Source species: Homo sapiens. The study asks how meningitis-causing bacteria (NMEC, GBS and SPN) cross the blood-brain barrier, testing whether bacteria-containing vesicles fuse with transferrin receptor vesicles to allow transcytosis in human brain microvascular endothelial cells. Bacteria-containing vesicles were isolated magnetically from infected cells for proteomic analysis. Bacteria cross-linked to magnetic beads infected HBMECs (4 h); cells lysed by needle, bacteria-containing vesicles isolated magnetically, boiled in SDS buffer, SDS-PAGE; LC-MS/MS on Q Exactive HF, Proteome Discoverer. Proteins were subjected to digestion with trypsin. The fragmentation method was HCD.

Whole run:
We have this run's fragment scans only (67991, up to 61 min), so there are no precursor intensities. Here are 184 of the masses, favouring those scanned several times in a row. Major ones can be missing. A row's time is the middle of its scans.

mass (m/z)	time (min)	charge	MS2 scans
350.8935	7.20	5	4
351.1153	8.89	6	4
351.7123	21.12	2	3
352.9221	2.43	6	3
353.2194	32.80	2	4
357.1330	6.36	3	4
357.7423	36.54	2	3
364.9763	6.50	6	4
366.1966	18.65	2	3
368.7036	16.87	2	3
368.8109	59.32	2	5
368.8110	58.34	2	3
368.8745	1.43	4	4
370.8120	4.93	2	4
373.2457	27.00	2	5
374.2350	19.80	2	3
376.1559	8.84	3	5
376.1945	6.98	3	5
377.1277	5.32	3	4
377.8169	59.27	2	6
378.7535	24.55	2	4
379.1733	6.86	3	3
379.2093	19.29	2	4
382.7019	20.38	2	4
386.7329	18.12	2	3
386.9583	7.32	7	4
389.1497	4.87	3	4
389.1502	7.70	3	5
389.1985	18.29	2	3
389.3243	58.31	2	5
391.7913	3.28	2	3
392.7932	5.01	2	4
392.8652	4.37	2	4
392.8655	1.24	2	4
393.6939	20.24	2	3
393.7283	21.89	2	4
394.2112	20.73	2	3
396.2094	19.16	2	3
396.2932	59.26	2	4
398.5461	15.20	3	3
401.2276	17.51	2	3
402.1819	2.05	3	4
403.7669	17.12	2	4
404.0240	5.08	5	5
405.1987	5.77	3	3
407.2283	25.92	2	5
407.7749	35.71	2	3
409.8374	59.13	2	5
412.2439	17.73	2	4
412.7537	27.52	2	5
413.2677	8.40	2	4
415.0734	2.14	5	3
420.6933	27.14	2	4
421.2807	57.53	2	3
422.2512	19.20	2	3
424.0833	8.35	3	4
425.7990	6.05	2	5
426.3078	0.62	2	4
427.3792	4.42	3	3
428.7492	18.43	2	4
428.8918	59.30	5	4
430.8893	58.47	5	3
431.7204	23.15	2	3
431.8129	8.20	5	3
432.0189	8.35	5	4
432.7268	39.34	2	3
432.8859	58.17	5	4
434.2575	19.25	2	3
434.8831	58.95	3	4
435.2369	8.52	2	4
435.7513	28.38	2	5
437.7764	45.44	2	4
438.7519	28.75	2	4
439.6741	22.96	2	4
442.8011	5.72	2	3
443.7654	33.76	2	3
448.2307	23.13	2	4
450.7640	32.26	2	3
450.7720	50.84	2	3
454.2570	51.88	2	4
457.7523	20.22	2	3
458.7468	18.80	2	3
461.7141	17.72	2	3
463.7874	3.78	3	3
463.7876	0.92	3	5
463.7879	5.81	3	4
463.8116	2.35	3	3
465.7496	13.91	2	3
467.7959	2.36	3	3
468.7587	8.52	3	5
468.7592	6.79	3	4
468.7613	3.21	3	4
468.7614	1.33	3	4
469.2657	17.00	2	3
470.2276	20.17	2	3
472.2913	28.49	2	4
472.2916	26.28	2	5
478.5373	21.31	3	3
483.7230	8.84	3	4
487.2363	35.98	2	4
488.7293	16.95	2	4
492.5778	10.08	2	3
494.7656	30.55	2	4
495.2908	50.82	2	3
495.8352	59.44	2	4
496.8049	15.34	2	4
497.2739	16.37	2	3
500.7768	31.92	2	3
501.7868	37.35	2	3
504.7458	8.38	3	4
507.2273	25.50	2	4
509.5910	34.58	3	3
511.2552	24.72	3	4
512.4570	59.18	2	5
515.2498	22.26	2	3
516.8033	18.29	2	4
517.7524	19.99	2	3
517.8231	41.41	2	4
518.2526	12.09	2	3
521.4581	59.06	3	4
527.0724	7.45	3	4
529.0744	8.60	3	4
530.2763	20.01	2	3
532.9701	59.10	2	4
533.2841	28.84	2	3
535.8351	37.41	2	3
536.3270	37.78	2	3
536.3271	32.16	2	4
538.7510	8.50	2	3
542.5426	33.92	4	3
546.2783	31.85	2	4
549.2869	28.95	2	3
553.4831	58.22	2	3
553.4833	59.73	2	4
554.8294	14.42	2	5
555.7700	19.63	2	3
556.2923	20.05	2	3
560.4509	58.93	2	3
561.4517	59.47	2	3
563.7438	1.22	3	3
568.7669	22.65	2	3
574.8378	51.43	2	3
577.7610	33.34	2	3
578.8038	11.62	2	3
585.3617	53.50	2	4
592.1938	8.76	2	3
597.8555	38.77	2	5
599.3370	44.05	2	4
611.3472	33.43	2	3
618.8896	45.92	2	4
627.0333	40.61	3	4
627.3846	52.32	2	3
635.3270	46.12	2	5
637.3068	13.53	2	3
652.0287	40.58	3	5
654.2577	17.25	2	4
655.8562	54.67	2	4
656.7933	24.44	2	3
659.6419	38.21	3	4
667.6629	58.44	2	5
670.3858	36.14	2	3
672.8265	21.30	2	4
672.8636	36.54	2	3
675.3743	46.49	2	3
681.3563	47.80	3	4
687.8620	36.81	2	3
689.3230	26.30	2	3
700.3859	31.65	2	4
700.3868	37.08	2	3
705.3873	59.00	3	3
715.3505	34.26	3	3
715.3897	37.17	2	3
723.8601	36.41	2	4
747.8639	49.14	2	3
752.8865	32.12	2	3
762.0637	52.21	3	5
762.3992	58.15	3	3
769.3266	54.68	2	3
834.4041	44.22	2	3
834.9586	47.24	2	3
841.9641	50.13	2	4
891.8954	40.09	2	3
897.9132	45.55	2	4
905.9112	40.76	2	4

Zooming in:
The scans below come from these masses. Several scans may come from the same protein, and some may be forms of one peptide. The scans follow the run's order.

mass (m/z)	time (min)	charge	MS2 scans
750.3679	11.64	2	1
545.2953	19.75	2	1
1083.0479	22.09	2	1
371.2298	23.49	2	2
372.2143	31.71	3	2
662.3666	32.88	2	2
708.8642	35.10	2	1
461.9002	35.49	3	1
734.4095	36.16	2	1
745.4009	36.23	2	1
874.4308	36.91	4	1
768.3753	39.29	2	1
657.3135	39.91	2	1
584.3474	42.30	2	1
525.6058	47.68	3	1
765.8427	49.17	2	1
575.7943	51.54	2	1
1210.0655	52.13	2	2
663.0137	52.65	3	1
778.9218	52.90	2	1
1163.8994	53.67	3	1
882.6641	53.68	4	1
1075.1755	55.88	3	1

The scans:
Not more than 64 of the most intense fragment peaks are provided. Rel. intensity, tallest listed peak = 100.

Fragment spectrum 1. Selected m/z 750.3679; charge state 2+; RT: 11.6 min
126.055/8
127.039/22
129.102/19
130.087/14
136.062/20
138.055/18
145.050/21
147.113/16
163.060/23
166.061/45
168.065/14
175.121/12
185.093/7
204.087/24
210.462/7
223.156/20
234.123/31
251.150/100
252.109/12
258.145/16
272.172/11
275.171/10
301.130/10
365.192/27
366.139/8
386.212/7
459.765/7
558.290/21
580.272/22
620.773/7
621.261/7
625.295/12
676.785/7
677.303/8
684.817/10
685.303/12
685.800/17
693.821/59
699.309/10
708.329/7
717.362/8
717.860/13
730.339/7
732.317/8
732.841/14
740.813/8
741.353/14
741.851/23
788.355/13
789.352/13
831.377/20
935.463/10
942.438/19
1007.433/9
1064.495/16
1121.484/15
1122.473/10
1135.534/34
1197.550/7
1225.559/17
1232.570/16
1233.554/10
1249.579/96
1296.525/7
Assignment: IHNAENIQPGEQK, carrying a sodium ion in place of a proton (+21.982 Da) at an undetermined site (prob. 0.90)
From: Eukaryotic translation initiation factor 4 gamma 1 (EIF4G1, Q04637)
Assignments: 129.10: y1-H2O | 130.09: y1-NH3 | 147.11: y1 | 223.16: a2 | 251.15: b2 | 252.11: internal-HN | 258.15: y2-NH3 | 275.17: y2 | 365.19: b3 | 580.27: y5 | 625.30: y11^2 | 677.30: b12^2 | 684.82: y12-H2O^2 | 685.30: y12-NH3^2 | 685.80: y12-NH3^2 13C | 693.82: y12^2 | 708.33: y6 | 741.35: parent-H2O^2 | 741.85: parent-NH3^2 | 935.46: y8 | 1064.50: y9 | 1135.53: y10 | 1225.56: b11 | 1249.58: y11

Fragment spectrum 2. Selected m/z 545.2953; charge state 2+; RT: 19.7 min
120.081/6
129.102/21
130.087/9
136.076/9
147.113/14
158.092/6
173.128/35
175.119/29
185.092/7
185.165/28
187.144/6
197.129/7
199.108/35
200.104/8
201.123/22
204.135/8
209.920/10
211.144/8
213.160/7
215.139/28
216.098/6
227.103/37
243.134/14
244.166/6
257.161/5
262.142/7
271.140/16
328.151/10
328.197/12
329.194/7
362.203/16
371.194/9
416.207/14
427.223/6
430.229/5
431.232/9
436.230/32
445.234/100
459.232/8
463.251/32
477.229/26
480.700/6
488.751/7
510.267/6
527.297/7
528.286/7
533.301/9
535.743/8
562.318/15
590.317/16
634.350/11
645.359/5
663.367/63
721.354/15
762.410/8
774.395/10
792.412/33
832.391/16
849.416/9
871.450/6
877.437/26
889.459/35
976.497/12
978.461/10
Assignment: ISPETVTGTGK (prob. 0.99)
From: Microtubule-associated protein 4 (MAP4, P27816)
Assignments: 129.10: y1-H2O | 130.09: y1-NH3 | 147.11: y1 | 173.13: a2 | 185.09: internal-SP | 199.11: internal-PE-CO | 201.12: b2 | 204.14: y2 | 216.10: internal-GTG | 227.10: internal-PE | 328.15: internal-PET | 362.20: y4 | 427.22: b4 | 436.23: y9-H2O^2 | 445.23: y9^2 | 463.25: y5 | 488.75: y10^2 | 562.32: y6 | 645.36: y7-H2O | 663.37: y7 | 774.40: y8-H2O | 792.41: y8 | 871.45: y9-H2O | 889.46: y9 | 976.50: y10

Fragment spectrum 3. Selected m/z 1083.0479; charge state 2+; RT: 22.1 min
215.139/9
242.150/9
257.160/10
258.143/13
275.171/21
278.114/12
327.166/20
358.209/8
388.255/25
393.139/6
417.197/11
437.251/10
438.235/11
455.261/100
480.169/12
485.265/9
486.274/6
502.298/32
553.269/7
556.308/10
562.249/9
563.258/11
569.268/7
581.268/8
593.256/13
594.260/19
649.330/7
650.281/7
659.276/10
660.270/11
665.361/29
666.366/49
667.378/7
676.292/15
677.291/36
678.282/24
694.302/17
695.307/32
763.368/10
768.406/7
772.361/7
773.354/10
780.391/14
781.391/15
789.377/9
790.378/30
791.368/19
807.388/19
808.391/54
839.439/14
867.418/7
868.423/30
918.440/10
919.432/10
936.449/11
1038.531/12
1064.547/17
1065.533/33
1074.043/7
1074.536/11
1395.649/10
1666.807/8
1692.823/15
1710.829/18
Assignment: PEEGRPVVSGTGNDITTPPNK (prob. 0.90)
From: Microtubule-associated protein 4 (MAP4, P27816)
Assignments: 358.21: y3 | 437.25: y4-H2O | 438.24: y4-NH3 | 455.26: y4 | 556.31: y5 | 569.27: b5 | 1074.04: parent-H2O^2 | 1074.54: parent-NH3^2 | 1395.65: b14 | 1692.82: b17-H2O | 1710.83: b17

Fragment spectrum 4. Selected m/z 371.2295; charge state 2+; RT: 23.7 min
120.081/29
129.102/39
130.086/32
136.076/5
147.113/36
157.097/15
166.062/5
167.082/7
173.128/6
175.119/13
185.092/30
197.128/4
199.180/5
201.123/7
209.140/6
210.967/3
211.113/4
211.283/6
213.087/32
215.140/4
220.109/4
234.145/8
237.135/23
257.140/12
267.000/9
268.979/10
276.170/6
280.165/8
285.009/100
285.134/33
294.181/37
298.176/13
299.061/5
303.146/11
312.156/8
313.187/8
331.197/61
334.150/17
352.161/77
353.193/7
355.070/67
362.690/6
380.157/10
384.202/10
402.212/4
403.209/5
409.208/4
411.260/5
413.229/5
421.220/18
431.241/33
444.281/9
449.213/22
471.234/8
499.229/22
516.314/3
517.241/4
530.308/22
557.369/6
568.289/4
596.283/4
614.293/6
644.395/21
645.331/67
Assignment: PSILPSK (prob. 0.98)
From: Microtubule-associated protein 4 (MAP4, P27816) (or a close relative)
Assignments: 129.10: y1-H2O | 130.09: y1-NH3 | 147.11: y1 | 157.10: a2 | 167.08: b2-H2O | 185.09: b2 | 234.15: y2 | 280.17: b3-H2O | 298.18: b3 | 313.19: y3-H2O | 331.20: y3 | 411.26: b4 | 444.28: y4 | 557.37: y5 | 644.40: y6

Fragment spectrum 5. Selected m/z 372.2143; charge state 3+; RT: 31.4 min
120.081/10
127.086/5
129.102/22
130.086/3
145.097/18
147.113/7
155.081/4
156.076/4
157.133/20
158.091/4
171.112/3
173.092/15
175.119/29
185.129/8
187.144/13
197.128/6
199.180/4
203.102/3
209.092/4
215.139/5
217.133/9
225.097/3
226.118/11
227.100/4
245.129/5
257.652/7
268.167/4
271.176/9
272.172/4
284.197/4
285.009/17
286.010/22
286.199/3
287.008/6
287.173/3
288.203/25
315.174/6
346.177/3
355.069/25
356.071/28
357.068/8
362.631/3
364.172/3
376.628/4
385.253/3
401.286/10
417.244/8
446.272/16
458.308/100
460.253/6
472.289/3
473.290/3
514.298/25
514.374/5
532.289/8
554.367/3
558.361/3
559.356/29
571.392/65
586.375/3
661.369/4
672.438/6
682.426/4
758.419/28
Assignment: LDKPFPELR (prob. 0.99)
From: NEDD8-activating enzyme E1 regulatory subunit (NAE1, Q13564)
Assignments: 120.08: Imm-F | 158.09: y1-NH3 | 175.12: y1 | 257.65: y4^2 | 271.18: y2-NH3 | 288.20: y2 | 417.24: y3 | 514.30: y4 | 661.37: y5 | 758.42: y6

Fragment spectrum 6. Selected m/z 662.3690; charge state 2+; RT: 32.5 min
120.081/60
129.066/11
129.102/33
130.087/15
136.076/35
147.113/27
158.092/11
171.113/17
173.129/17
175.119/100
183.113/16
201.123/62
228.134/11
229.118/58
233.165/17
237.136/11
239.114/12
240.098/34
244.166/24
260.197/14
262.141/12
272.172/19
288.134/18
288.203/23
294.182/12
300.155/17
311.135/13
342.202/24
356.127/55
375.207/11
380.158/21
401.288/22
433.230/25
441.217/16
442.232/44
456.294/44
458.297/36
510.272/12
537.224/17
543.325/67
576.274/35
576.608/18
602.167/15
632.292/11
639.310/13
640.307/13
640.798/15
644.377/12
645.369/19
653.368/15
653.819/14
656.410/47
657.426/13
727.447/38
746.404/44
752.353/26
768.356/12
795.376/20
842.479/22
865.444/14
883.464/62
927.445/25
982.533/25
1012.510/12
Assignment: EVIVHTEDIIR (prob. 0.99)
From: Exocyst complex component 6 (EXOC6, Q8TAG9)
Assignments: 158.09: y1-NH3 | 175.12: y1 | 201.12: a2 | 229.12: b2 | 288.20: y2 | 342.20: b3 | 401.29: y3 | 433.23: y7-H2O^2 | 442.23: y7^2 | 653.37: parent-H2O^2 | 746.40: y6 | 883.46: y7 | 982.53: y8

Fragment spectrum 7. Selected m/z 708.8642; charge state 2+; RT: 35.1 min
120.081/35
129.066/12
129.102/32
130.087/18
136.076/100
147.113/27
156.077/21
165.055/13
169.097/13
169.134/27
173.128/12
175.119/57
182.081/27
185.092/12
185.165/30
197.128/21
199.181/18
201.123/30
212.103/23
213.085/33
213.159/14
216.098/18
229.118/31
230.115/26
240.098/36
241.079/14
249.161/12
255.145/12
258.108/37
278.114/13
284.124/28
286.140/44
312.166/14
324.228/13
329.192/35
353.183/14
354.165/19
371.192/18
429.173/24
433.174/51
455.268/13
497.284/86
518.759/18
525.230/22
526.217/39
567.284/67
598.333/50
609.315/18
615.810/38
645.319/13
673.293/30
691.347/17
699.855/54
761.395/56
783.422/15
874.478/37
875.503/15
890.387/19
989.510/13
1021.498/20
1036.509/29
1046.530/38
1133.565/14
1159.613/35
Assignment: QELGDLYTPAPGR (prob. 0.99)
From: PIH1 domain-containing protein 1 (PIH1D1, Q9NWS0)
Assignments: 136.08: Imm-Y | 169.10: internal-PA | 175.12: y1 | 201.12: internal-DL-CO | 229.12: internal-DL | 230.12: a2 | 240.10: b2-H2O | 241.08: b2-NH3 | 258.11: b2 | 286.14: internal-LGD | 312.17: y3-NH3 | 329.19: y3 | 353.18: b3-H2O | 354.17: b3-NH3 | 371.19: b3 | 497.28: y5 | 525.23: b5-H2O | 526.22: b5-NH3 | 598.33: y6 | 699.86: parent-H2O^2 | 761.40: y7 | 874.48: y8 | 989.51: y9 | 1046.53: y10 | 1159.61: y11

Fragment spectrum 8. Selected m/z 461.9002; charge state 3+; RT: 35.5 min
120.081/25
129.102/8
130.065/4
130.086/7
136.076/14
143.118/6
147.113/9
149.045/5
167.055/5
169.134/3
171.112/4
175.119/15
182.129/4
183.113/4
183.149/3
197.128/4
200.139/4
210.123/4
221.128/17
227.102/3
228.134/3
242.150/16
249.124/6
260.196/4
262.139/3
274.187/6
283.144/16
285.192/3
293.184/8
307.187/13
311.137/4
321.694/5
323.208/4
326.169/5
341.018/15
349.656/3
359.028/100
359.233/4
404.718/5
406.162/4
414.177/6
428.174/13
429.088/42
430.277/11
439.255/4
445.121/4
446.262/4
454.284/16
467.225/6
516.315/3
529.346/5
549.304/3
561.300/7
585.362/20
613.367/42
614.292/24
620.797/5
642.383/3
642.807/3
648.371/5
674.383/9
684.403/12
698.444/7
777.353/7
Assignment: VALSSETEVALAR with a calcium ion in place of two protons (+37.947 Da); the site is not settled (prob. 0.40)
From: Microtubule-associated protein 4 (MAP4, P27816), if the peptide is right
Assignments: 143.12: a2 | 171.11: b2 | 175.12: y1 | 430.28: y4 | 529.35: y5 | 642.81: y12^2

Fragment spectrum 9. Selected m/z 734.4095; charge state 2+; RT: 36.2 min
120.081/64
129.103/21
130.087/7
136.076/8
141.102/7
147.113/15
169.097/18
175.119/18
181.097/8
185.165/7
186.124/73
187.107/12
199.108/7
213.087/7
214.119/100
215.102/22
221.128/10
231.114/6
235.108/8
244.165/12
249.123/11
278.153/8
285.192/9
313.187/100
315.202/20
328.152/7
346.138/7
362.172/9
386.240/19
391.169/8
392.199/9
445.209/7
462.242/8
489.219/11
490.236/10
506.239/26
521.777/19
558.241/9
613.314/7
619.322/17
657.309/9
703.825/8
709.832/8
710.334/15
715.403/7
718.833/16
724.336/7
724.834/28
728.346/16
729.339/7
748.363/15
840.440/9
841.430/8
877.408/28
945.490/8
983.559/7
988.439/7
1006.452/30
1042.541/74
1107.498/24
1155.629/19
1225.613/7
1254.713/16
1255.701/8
Assignment: NVVLPTETEVAPAK (prob. 0.99)
From: Microtubule-associated protein 4 (MAP4, P27816)
Assignments: 129.10: y1-H2O | 130.09: y1-NH3 | 141.10: internal-AP-CO | 147.11: y1 | 169.10: internal-AP | 181.10: internal-PT-H2O | 186.12: a2 | 199.11: internal-PT | 214.12: b2 | 285.19: a3 | 313.19: b3 | 315.20: y3 | 328.15: internal-PTE | 386.24: y4 | 521.78: y10^2 | 558.24: internal-PTETE | 657.31: internal-PTETEV | 715.40: y7 | 945.49: y9 | 1042.54: y10 | 1155.63: y11
Further peaks fit a co-eluting peptide: VDFTEEEINNMK (2+), giving 215.10: b2 | 278.15: y2 | 362.17: b3 | 392.20: y3 | 506.24: y4 | 619.32: y5 | 748.36: y6 | 877.41: y7 | 1006.45: y8 | 1107.50: y9

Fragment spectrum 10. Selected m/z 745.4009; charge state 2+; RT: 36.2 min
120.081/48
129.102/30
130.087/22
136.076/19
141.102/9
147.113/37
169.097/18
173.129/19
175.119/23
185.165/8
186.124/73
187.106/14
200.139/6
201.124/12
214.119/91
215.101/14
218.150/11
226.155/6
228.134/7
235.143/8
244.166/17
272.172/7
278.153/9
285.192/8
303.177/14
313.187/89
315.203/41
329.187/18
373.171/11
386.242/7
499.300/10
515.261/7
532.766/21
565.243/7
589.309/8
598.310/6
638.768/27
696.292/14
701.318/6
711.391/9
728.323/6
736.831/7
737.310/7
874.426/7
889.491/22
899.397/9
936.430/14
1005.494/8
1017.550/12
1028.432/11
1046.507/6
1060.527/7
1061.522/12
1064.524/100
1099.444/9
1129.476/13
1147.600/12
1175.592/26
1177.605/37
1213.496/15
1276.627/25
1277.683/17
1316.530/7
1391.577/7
Compared with scan 9, this peptide measures about 21.98 Da heavier. Shared peaks include that scan's b2, b3, y1, y3 and y4. Shifted by that mass, divided by the ion's charge: scan 9's y10 to 1064.52, y10^2 to 532.77, y11 to 1177.61.
Assignment: NVVLPTETEVAPAK plus a sodium ion in place of a proton (+21.982 Da), site not determined (prob. 0.90)
From: Microtubule-associated protein 4 (MAP4, P27816)
Assignments: 129.10: y1-H2O | 130.09: y1-NH3 | 141.10: internal-AP-CO | 147.11: y1 | 169.10: internal-AP | 186.12: a2 | 200.14: y2-H2O | 201.12: y2-NH3 | 214.12: b2 | 218.15: y2 | 285.19: a3 | 313.19: b3 | 315.20: y3 | 386.24: y4 | 532.77: y10^2 | 589.31: y11^2 | 1005.49: b9 | 1046.51: y10-H2O | 1064.52: y10 | 1147.60: a11 | 1175.59: b11 | 1177.61: y11

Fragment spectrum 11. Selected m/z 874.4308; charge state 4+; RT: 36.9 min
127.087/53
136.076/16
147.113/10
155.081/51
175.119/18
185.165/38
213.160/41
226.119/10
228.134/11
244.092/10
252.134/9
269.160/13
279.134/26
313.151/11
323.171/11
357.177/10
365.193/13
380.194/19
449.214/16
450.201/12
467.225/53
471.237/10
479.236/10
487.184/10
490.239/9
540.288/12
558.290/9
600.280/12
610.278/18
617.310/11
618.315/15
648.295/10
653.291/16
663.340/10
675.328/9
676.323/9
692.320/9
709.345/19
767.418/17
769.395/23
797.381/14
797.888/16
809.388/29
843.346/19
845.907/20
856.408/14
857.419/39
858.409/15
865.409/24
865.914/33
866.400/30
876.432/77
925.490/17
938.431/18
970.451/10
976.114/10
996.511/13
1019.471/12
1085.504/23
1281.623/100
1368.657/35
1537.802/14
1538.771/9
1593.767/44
Assignment: VLLNEGANIEDHNENGHTPLMEAASAGHVEVAR (prob. 0.60)
From: Ankyrin repeat and KH domain-containing protein 1 (ANKHD1, Q8IWZ3), if the peptide is right
Assignments: 175.12: y1 | 185.17: a2 | 213.16: b2 | 767.42: y7 | 769.40: y15^2 | 857.42: b24^3 | 925.49: y9 | 970.45: b18-H2O^2 | 976.11: y28^3 | 996.51: y10 | 1019.47: b19-NH3^2 | 1537.80: y15

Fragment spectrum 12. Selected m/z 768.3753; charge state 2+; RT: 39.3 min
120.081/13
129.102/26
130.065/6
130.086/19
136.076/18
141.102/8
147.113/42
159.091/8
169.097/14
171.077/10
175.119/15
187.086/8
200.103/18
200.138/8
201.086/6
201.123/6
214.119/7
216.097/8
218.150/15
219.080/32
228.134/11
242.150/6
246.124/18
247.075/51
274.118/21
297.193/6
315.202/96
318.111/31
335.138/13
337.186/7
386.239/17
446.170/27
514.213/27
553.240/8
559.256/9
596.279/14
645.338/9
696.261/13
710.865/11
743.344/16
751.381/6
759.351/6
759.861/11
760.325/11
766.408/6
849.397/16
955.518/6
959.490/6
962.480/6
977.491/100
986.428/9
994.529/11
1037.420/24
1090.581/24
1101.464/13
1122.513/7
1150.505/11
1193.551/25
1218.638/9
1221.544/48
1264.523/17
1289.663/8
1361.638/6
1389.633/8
Assignment: DMAQLPETEIAPAK with a sodium ion in place of a proton (+21.982 Da); the site is not settled (prob. 0.90)
From: Microtubule-associated protein 4 (MAP4, P27816)
Assignments: 129.10: y1-H2O | 130.09: y1-NH3 | 141.10: internal-AP-CO | 147.11: y1 | 169.10: internal-AP | 200.10: internal-AQ | 200.14: y2-H2O | 201.12: y2-NH3 | 218.15: y2 | 219.08: a2 | 242.15: internal-QL | 247.08: b2 | 297.19: y3-H2O | 315.20: y3 | 318.11: b3 | 386.24: y4 | 446.17: b4 | 559.26: b5 | 645.34: y12^2 | 710.87: y13^2 | 759.86: parent-NH3^2 | 977.49: y9 | 1037.42: b9 | 1090.58: y10 | 1122.51: a10 | 1150.51: b10 | 1193.55: a11 | 1218.64: y11 | 1221.54: b11 | 1289.66: y12 | 1361.64: a13 | 1389.63: b13

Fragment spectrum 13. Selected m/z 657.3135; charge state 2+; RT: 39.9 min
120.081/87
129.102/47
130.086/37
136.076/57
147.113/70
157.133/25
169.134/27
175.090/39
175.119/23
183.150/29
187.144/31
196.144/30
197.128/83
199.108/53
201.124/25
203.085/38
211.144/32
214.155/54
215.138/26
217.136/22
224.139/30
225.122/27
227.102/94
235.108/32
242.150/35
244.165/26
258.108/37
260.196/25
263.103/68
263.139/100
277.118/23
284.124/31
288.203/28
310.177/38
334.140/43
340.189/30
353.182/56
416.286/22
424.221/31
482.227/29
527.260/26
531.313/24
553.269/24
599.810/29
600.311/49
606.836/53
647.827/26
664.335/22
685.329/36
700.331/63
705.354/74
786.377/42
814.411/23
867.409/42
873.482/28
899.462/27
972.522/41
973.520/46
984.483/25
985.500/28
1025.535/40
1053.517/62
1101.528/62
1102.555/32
Assignment: FDALYDEDVVK (prob. 0.55)
From: Eukaryotic translation initiation factor 4 gamma 1 (EIF4G1, Q04637), if the peptide is right
Assignments: 120.08: Imm-F | 129.10: y1-H2O | 130.09: y1-NH3 | 136.08: Imm-Y | 147.11: y1 | 235.11: a2 | 263.10: b2 | 334.14: b3 | 867.41: y7

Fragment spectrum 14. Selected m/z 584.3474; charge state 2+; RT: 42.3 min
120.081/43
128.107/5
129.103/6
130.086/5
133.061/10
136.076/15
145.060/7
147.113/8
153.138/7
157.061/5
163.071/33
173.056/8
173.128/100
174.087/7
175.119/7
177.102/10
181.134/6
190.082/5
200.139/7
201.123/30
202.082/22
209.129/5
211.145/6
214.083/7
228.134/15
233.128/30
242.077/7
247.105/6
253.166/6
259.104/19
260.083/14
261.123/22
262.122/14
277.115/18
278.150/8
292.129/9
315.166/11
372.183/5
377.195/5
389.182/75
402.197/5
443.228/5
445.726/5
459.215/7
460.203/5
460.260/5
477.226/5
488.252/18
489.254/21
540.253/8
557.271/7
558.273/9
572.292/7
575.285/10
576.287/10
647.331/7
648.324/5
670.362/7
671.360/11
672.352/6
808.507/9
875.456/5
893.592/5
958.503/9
Assignment: LRPLLSQLGGN (prob. 0.80)
From: Rho guanine nucleotide exchange factor 1 (ARHGEF1, Q92888), if the peptide is right
Assignments: 133.06: y1 | 173.06: y2-NH3 | 190.08: y2 | 247.11: y3 | 253.17: b2-NH3 | 488.25: y5 | 557.27: y6-H2O | 575.29: y6 | 670.36: y7-H2O | 808.51: b7

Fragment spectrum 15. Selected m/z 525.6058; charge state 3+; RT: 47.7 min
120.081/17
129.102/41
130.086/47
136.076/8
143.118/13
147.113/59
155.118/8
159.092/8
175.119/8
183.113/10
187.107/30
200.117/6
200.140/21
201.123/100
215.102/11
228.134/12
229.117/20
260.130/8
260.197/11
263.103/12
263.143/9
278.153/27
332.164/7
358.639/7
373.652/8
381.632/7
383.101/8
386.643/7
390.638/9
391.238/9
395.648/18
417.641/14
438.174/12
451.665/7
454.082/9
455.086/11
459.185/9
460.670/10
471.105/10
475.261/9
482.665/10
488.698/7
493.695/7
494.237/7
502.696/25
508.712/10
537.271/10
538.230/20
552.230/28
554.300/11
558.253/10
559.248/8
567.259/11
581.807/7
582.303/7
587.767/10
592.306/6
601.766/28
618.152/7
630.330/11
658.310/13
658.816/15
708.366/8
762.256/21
Assignment: DVTPPPETEVVLIK and a calcium ion in place of two protons (+37.947 Da), position not fixed by the fragments (prob. 0.40)
From: Microtubule-associated protein 4 (MAP4, P27816), if the peptide is right
Assignments: 129.10: y1-H2O | 130.09: y1-NH3 | 147.11: y1 | 187.11: a2 | 215.10: b2 | 260.20: y2 | 581.81: y10^2 | 582.30: y10^2 13C | 630.33: y11^2

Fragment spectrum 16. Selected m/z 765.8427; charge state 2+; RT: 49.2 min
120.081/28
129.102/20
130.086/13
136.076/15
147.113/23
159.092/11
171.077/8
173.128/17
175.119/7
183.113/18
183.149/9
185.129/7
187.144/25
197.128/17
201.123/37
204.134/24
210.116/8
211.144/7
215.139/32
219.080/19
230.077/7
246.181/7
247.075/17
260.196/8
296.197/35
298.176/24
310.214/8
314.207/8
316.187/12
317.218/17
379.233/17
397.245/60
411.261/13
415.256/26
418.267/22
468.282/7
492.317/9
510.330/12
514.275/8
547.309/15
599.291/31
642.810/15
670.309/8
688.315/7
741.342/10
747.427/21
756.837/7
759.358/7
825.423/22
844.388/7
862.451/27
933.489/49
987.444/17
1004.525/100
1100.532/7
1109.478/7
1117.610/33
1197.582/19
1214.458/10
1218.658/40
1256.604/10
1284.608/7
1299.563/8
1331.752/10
Assignment: DMSPLSETEMALGK with a sodium ion in place of a proton (+21.982 Da) (unlocalised) (prob. 0.90)
From: Microtubule-associated protein 4 (MAP4, P27816)
Assignments: 129.10: y1-H2O | 130.09: y1-NH3 | 147.11: y1 | 204.13: y2 | 219.08: a2 | 247.08: b2 | 298.18: internal-SPL | 317.22: y3 | 599.29: y11^2 | 642.81: y12^2 | 756.84: parent-H2O^2 | 987.44: y9 | 1100.53: y10 | 1197.58: y11 | 1214.46: b11 | 1284.61: y12

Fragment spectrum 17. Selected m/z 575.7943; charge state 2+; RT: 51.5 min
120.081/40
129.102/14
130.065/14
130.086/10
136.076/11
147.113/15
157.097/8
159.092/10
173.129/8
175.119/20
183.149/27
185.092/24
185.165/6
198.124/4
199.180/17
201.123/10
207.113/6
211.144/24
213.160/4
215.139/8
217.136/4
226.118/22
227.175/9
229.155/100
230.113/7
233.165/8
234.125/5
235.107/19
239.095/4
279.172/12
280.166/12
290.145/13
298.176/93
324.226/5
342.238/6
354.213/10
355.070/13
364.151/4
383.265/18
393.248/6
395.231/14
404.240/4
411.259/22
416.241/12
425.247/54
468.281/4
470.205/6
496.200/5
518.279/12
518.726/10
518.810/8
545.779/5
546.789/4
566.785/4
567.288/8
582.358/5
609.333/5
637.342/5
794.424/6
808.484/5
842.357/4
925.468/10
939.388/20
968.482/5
Assignment: PQMFQQLMK (prob. 0.45)
From: Eukaryotic translation initiation factor 4 gamma 1 (EIF4G1, Q04637), if the peptide is right
Assignments: 120.08: Imm-F | 129.10: y1-H2O | 130.09: y1-NH3 | 147.11: y1 | 198.12: a2 | 226.12: b2 | 566.79: parent-H2O^2 | 567.29: parent-NH3^2 | 794.42: y6 | 925.47: y7

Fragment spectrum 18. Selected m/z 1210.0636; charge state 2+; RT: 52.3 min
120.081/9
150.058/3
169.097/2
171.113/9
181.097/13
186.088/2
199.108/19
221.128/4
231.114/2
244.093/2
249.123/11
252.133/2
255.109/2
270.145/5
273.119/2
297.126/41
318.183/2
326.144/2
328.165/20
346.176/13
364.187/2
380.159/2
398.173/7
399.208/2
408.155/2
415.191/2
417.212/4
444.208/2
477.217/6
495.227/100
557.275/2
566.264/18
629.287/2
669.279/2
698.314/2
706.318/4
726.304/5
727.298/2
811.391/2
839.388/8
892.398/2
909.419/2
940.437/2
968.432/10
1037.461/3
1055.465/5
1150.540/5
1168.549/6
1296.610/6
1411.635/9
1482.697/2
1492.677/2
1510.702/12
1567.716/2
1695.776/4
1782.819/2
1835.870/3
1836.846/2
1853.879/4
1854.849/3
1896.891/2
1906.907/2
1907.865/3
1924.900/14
Assignment: GISEDSHLESLQDVGQSAAPTFM (prob. 0.99)
From: Microtubule-associated protein 4 (MAP4, P27816)
Assignments: 120.08: Imm-F | 150.06: y1 | 169.10: internal-AP | 171.11: b2 | 181.10: internal-PT-H2O | 186.09: internal-GQ | 199.11: internal-PT | 221.13: internal-TF-CO | 231.11: internal-TF-H2O | 244.09: internal-QD | 249.12: internal-TF | 252.13: internal-APT-H2O | 255.11: internal-GQS-H2O | 270.15: internal-APT | 273.12: internal-GQS | 297.13: y2 | 328.17: internal-PTF-H2O | 346.18: internal-PTF | 398.17: y3 | 417.21: internal-APTF | 444.21: internal-SLQD | 477.22: y4-H2O | 495.23: y4 | 566.26: y5 | 698.31: a7 | 706.32: b13^2 | 726.30: b7 | 811.39: a8 | 839.39: b8 | 909.42: y9 | 940.44: a9 | 968.43: b9 | 1037.46: b10-H2O | 1055.47: b10 | 1150.54: b11-H2O | 1168.55: b11 | 1296.61: b12 | 1411.64: b13 | 1482.70: a14 | 1492.68: b14-H2O | 1510.70: b14 | 1567.72: b15 | 1695.78: b16 | 1782.82: b17 | 1896.89: a19 | 1907.87: b19-NH3 | 1924.90: b19

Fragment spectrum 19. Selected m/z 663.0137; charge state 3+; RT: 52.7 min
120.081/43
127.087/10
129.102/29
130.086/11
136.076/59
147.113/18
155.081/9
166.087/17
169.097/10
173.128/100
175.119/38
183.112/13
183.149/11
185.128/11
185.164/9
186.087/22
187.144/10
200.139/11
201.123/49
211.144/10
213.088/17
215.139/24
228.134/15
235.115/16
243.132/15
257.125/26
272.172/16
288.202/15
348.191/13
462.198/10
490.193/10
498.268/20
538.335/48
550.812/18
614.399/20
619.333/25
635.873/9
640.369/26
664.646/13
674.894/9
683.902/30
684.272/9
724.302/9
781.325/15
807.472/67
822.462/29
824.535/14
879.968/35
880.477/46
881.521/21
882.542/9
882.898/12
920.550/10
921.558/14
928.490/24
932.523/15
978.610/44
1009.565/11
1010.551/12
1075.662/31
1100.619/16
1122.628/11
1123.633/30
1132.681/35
Assignment: MPDGGYPHGPPGPLGLLGVR (prob. 0.99)
From: Zinc finger RNA-binding protein (ZFR, Q96KR1)
Assignments: 136.08: Imm-Y | 175.12: y1 | 490.19: internal-PDGGY | 538.34: y11^2 | 614.40: y6 | 619.33: y19^3 | 683.90: y14^2 | 822.46: y17^2 | 824.54: y8 | 879.97: y18^2 | 880.48: y18^2 13C | 928.49: y19^2 | 978.61: y10 | 1075.66: y11 | 1132.68: y12

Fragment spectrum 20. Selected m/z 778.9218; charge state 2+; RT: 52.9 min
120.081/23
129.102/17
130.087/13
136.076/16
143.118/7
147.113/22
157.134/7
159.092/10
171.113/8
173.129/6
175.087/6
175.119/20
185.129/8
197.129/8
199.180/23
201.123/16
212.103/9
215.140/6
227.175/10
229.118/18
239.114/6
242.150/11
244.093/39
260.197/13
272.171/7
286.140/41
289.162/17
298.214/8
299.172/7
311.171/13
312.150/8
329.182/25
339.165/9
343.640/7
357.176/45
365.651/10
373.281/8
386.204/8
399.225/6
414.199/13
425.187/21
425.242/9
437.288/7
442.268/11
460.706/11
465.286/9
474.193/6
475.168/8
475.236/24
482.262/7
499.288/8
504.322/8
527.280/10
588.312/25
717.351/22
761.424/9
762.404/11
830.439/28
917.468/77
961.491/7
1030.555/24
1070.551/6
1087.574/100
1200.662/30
Assignment: LDGALGLSLEIGENR (prob. 0.99)
From: PIH1 domain-containing protein 1 (PIH1D1, Q9NWS0)
Assignments: 143.12: internal-LG-CO | 157.13: internal-AL-CO | 171.11: internal-LG | 175.12: y1 | 185.13: internal-AL | 201.12: a2 | 229.12: b2 | 242.15: internal-GAL | 244.09: internal-EN | 286.14: b3 | 289.16: y2 | 299.17: internal-GALG | 329.18: a4 | 339.17: b4-H2O | 357.18: b4 | 414.20: internal-IGEN | 499.29: a6 | 527.28: b6 | 588.31: y5 | 717.35: y6 | 830.44: y7 | 917.47: y8 | 1030.56: y9 | 1070.55: y10-NH3 | 1087.57: y10 | 1200.66: y11

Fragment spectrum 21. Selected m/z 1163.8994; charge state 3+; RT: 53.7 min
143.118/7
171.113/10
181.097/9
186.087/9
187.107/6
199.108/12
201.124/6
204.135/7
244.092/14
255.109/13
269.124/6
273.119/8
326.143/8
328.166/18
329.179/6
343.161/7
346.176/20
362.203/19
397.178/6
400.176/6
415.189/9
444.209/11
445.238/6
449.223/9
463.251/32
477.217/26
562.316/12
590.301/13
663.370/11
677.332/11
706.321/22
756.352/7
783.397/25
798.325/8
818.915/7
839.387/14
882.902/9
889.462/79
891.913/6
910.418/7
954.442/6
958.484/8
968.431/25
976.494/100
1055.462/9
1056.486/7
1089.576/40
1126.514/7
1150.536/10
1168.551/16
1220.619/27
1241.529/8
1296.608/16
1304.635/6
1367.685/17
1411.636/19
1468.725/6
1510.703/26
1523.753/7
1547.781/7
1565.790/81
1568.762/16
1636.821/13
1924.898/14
Compared with scan 18, this peptide measures about 1070.56 Da heavier. The peaks in common include that scan's b9, b10, b11, b12, b13, b13^2, b14 and b19. Shifted by that mass: that scan's y1 to 1220.62 (y12 here), y2 to 1367.69 (y13 here), y3 to 1468.73 (y14 here), y4 to 1565.79 (y15 here), y5 to 1636.82 (y16 here).
Assignment: GISEDSHLESLQDVGQSAAPTFMISPETVTGTGK (prob. 0.99)
From: Microtubule-associated protein 4 (MAP4, P27816)
Assignments: 143.12: a2 | 171.11: b2 | 181.10: internal-PT-H2O | 186.09: internal-GQ | 187.11: y2-NH3 | 199.11: internal-PT | 201.12: internal-IS | 204.14: y2 | 244.09: internal-QD | 255.11: internal-GQS-H2O | 273.12: internal-GQS | 328.17: internal-PTF-H2O | 329.18: internal-SLQ | 343.16: internal-QDV | 346.18: internal-PTF | 362.20: y4 | 444.21: internal-SLQD | 445.24: y9^2 | 463.25: y5 | 477.22: internal-PTFM | 562.32: y6 | 590.30: internal-PTFMI | 663.37: y7 | 677.33: internal-PTFMIS | 706.32: b13^2 | 783.40: y15^2 | 818.92: y16^2 | 839.39: b8 | 882.90: b17-H2O^2 | 889.46: y9 | 891.91: b17^2 | 954.44: b19-NH3^2 | 958.48: y10-H2O | 968.43: b9 | 976.49: y10 | 1055.46: b10 | 1089.58: y11 | 1150.54: b11-H2O | 1168.55: b11 | 1220.62: y12 | 1296.61: b12 | 1367.69: y13 | 1411.64: b13 | 1468.73: y14 | 1510.70: b14 | 1547.78: y15-H2O | 1565.79: y15 | 1636.82: y16 | 1924.90: b19

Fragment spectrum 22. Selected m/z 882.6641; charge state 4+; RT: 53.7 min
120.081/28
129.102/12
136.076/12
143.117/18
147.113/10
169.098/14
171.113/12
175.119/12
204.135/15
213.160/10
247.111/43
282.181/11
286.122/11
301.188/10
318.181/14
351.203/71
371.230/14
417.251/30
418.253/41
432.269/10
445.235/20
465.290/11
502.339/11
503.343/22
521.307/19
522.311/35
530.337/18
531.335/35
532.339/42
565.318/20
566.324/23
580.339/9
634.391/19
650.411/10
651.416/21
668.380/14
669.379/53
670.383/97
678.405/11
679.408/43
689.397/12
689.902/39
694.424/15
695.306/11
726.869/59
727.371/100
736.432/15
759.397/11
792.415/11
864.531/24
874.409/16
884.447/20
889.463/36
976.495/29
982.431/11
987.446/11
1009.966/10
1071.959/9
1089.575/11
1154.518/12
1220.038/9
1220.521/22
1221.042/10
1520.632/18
Assignment: GISEDSHLESLQDVGQSAAPTFMISPETVTGTGK with a potassium ion in place of a proton (+37.956 Da) (unlocalised) (prob. 0.40)
From: Microtubule-associated protein 4 (MAP4, P27816), if the peptide is right
Assignments: 120.08: Imm-F | 129.10: y1-H2O | 143.12: a2 | 147.11: y1 | 171.11: b2 | 204.14: y2 | 445.24: y9^2 | 792.42: y8 | 889.46: y9 | 976.50: y10 | 1071.96: b21-H2O^2 | 1089.58: y11 | 1154.52: b22^2 | 1220.04: b23^2

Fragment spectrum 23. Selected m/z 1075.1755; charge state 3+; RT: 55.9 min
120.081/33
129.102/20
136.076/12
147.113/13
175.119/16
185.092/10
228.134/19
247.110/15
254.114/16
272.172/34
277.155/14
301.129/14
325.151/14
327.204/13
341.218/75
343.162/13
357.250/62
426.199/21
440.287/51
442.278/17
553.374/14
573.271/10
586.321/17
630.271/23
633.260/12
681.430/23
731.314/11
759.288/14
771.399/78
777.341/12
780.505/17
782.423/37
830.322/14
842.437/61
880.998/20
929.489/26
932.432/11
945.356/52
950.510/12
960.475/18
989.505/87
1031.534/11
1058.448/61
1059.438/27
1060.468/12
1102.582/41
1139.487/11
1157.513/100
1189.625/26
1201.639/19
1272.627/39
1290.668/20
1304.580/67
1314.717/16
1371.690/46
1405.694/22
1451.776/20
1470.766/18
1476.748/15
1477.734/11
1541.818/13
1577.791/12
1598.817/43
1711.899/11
Assignment: YHDDDLADLVFPSSATADTSIFAGQNDPLK (prob. 0.99)
From: Microtubule-associated protein 4 (MAP4, P27816)
Assignments: 120.08: Imm-F | 129.10: y1-H2O | 136.08: Imm-Y | 147.11: y1 | 185.09: internal-PS | 301.13: b2 | 343.16: internal-PSSA | 357.25: y3 | 586.32: y5 | 759.29: b6 | 771.40: y7 | 830.32: b7 | 842.44: y8 | 945.36: b8 | 960.48: y19^2 | 989.51: y9 | 1058.45: b9 | 1102.58: y10 | 1139.49: b10-H2O | 1157.51: b10 | 1189.63: y11 | 1290.67: y12 | 1304.58: b11 | 1405.69: y13 | 1476.75: y14 | 1577.79: y15

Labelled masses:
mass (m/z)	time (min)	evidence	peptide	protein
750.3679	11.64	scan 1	IHNAENIQPGEQK plus a sodium ion in place of a proton (+21.982 Da), site not determined	EIF4G1
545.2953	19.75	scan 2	ISPETVTGTGK	MAP4
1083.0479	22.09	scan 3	PEEGRPVVSGTGNDITTPPNK	MAP4
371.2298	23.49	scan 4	PSILPSK	MAP4 (or a close relative)
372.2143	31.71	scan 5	LDKPFPELR	NAE1
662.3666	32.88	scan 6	EVIVHTEDIIR	EXOC6
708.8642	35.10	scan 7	QELGDLYTPAPGR	PIH1D1
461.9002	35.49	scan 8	VALSSETEVALAR with a calcium ion in place of two protons (+37.947 Da); the site is not settled (only a guess)	MAP4, if the peptide is right
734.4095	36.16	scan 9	NVVLPTETEVAPAK	MAP4
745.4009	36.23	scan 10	NVVLPTETEVAPAK with a sodium ion in place of a proton (+21.982 Da) (unlocalised)	MAP4
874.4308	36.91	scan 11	VLLNEGANIEDHNENGHTPLMEAASAGHVEVAR (uncertain)	ANKHD1, if the peptide is right
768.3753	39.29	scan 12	DMAQLPETEIAPAK with a sodium ion in place of a proton (+21.982 Da) (unlocalised)	MAP4
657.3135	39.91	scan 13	FDALYDEDVVK (uncertain)	EIF4G1, if the peptide is right
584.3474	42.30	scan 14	LRPLLSQLGGN (uncertain)	ARHGEF1, if the peptide is right
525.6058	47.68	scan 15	DVTPPPETEVVLIK, carrying a calcium ion in place of two protons (+37.947 Da) at an undetermined site (only a guess)	MAP4, if the peptide is right
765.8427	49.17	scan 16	DMSPLSETEMALGK, carrying a sodium ion in place of a proton (+21.982 Da) at an undetermined site	MAP4
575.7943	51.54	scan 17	PQMFQQLMK (only a guess)	EIF4G1, if the peptide is right
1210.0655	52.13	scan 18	GISEDSHLESLQDVGQSAAPTFM	MAP4
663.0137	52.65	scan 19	MPDGGYPHGPPGPLGLLGVR	ZFR
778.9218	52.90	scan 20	LDGALGLSLEIGENR	PIH1D1
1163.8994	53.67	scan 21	GISEDSHLESLQDVGQSAAPTFMISPETVTGTGK	MAP4
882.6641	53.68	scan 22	GISEDSHLESLQDVGQSAAPTFMISPETVTGTGK, carrying a potassium ion in place of a proton (+37.956 Da) at an undetermined site (only a guess)	MAP4, if the peptide is right
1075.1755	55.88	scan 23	YHDDDLADLVFPSSATADTSIFAGQNDPLK	MAP4

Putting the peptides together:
- Scans 2, 3, 4, 9, 10, 12, 16, 18, 21 and 23: 9 peptides of Microtubule-associated protein 4 (MAP4, P27816). These scans cover residues 144-173, 333-346, 477-490, 505-518, 600-633, 671-691 and 763-769 of its 1152 residues. 1 of the peptides could also come from a close relative. Scans 8, 15 and 22 may belong here too.
- Scans 7 and 20: 2 peptides of PIH1 domain-containing protein 1 (PIH1D1, Q9NWS0). These scans cover residues 188-200 and 229-243 of its 290 residues.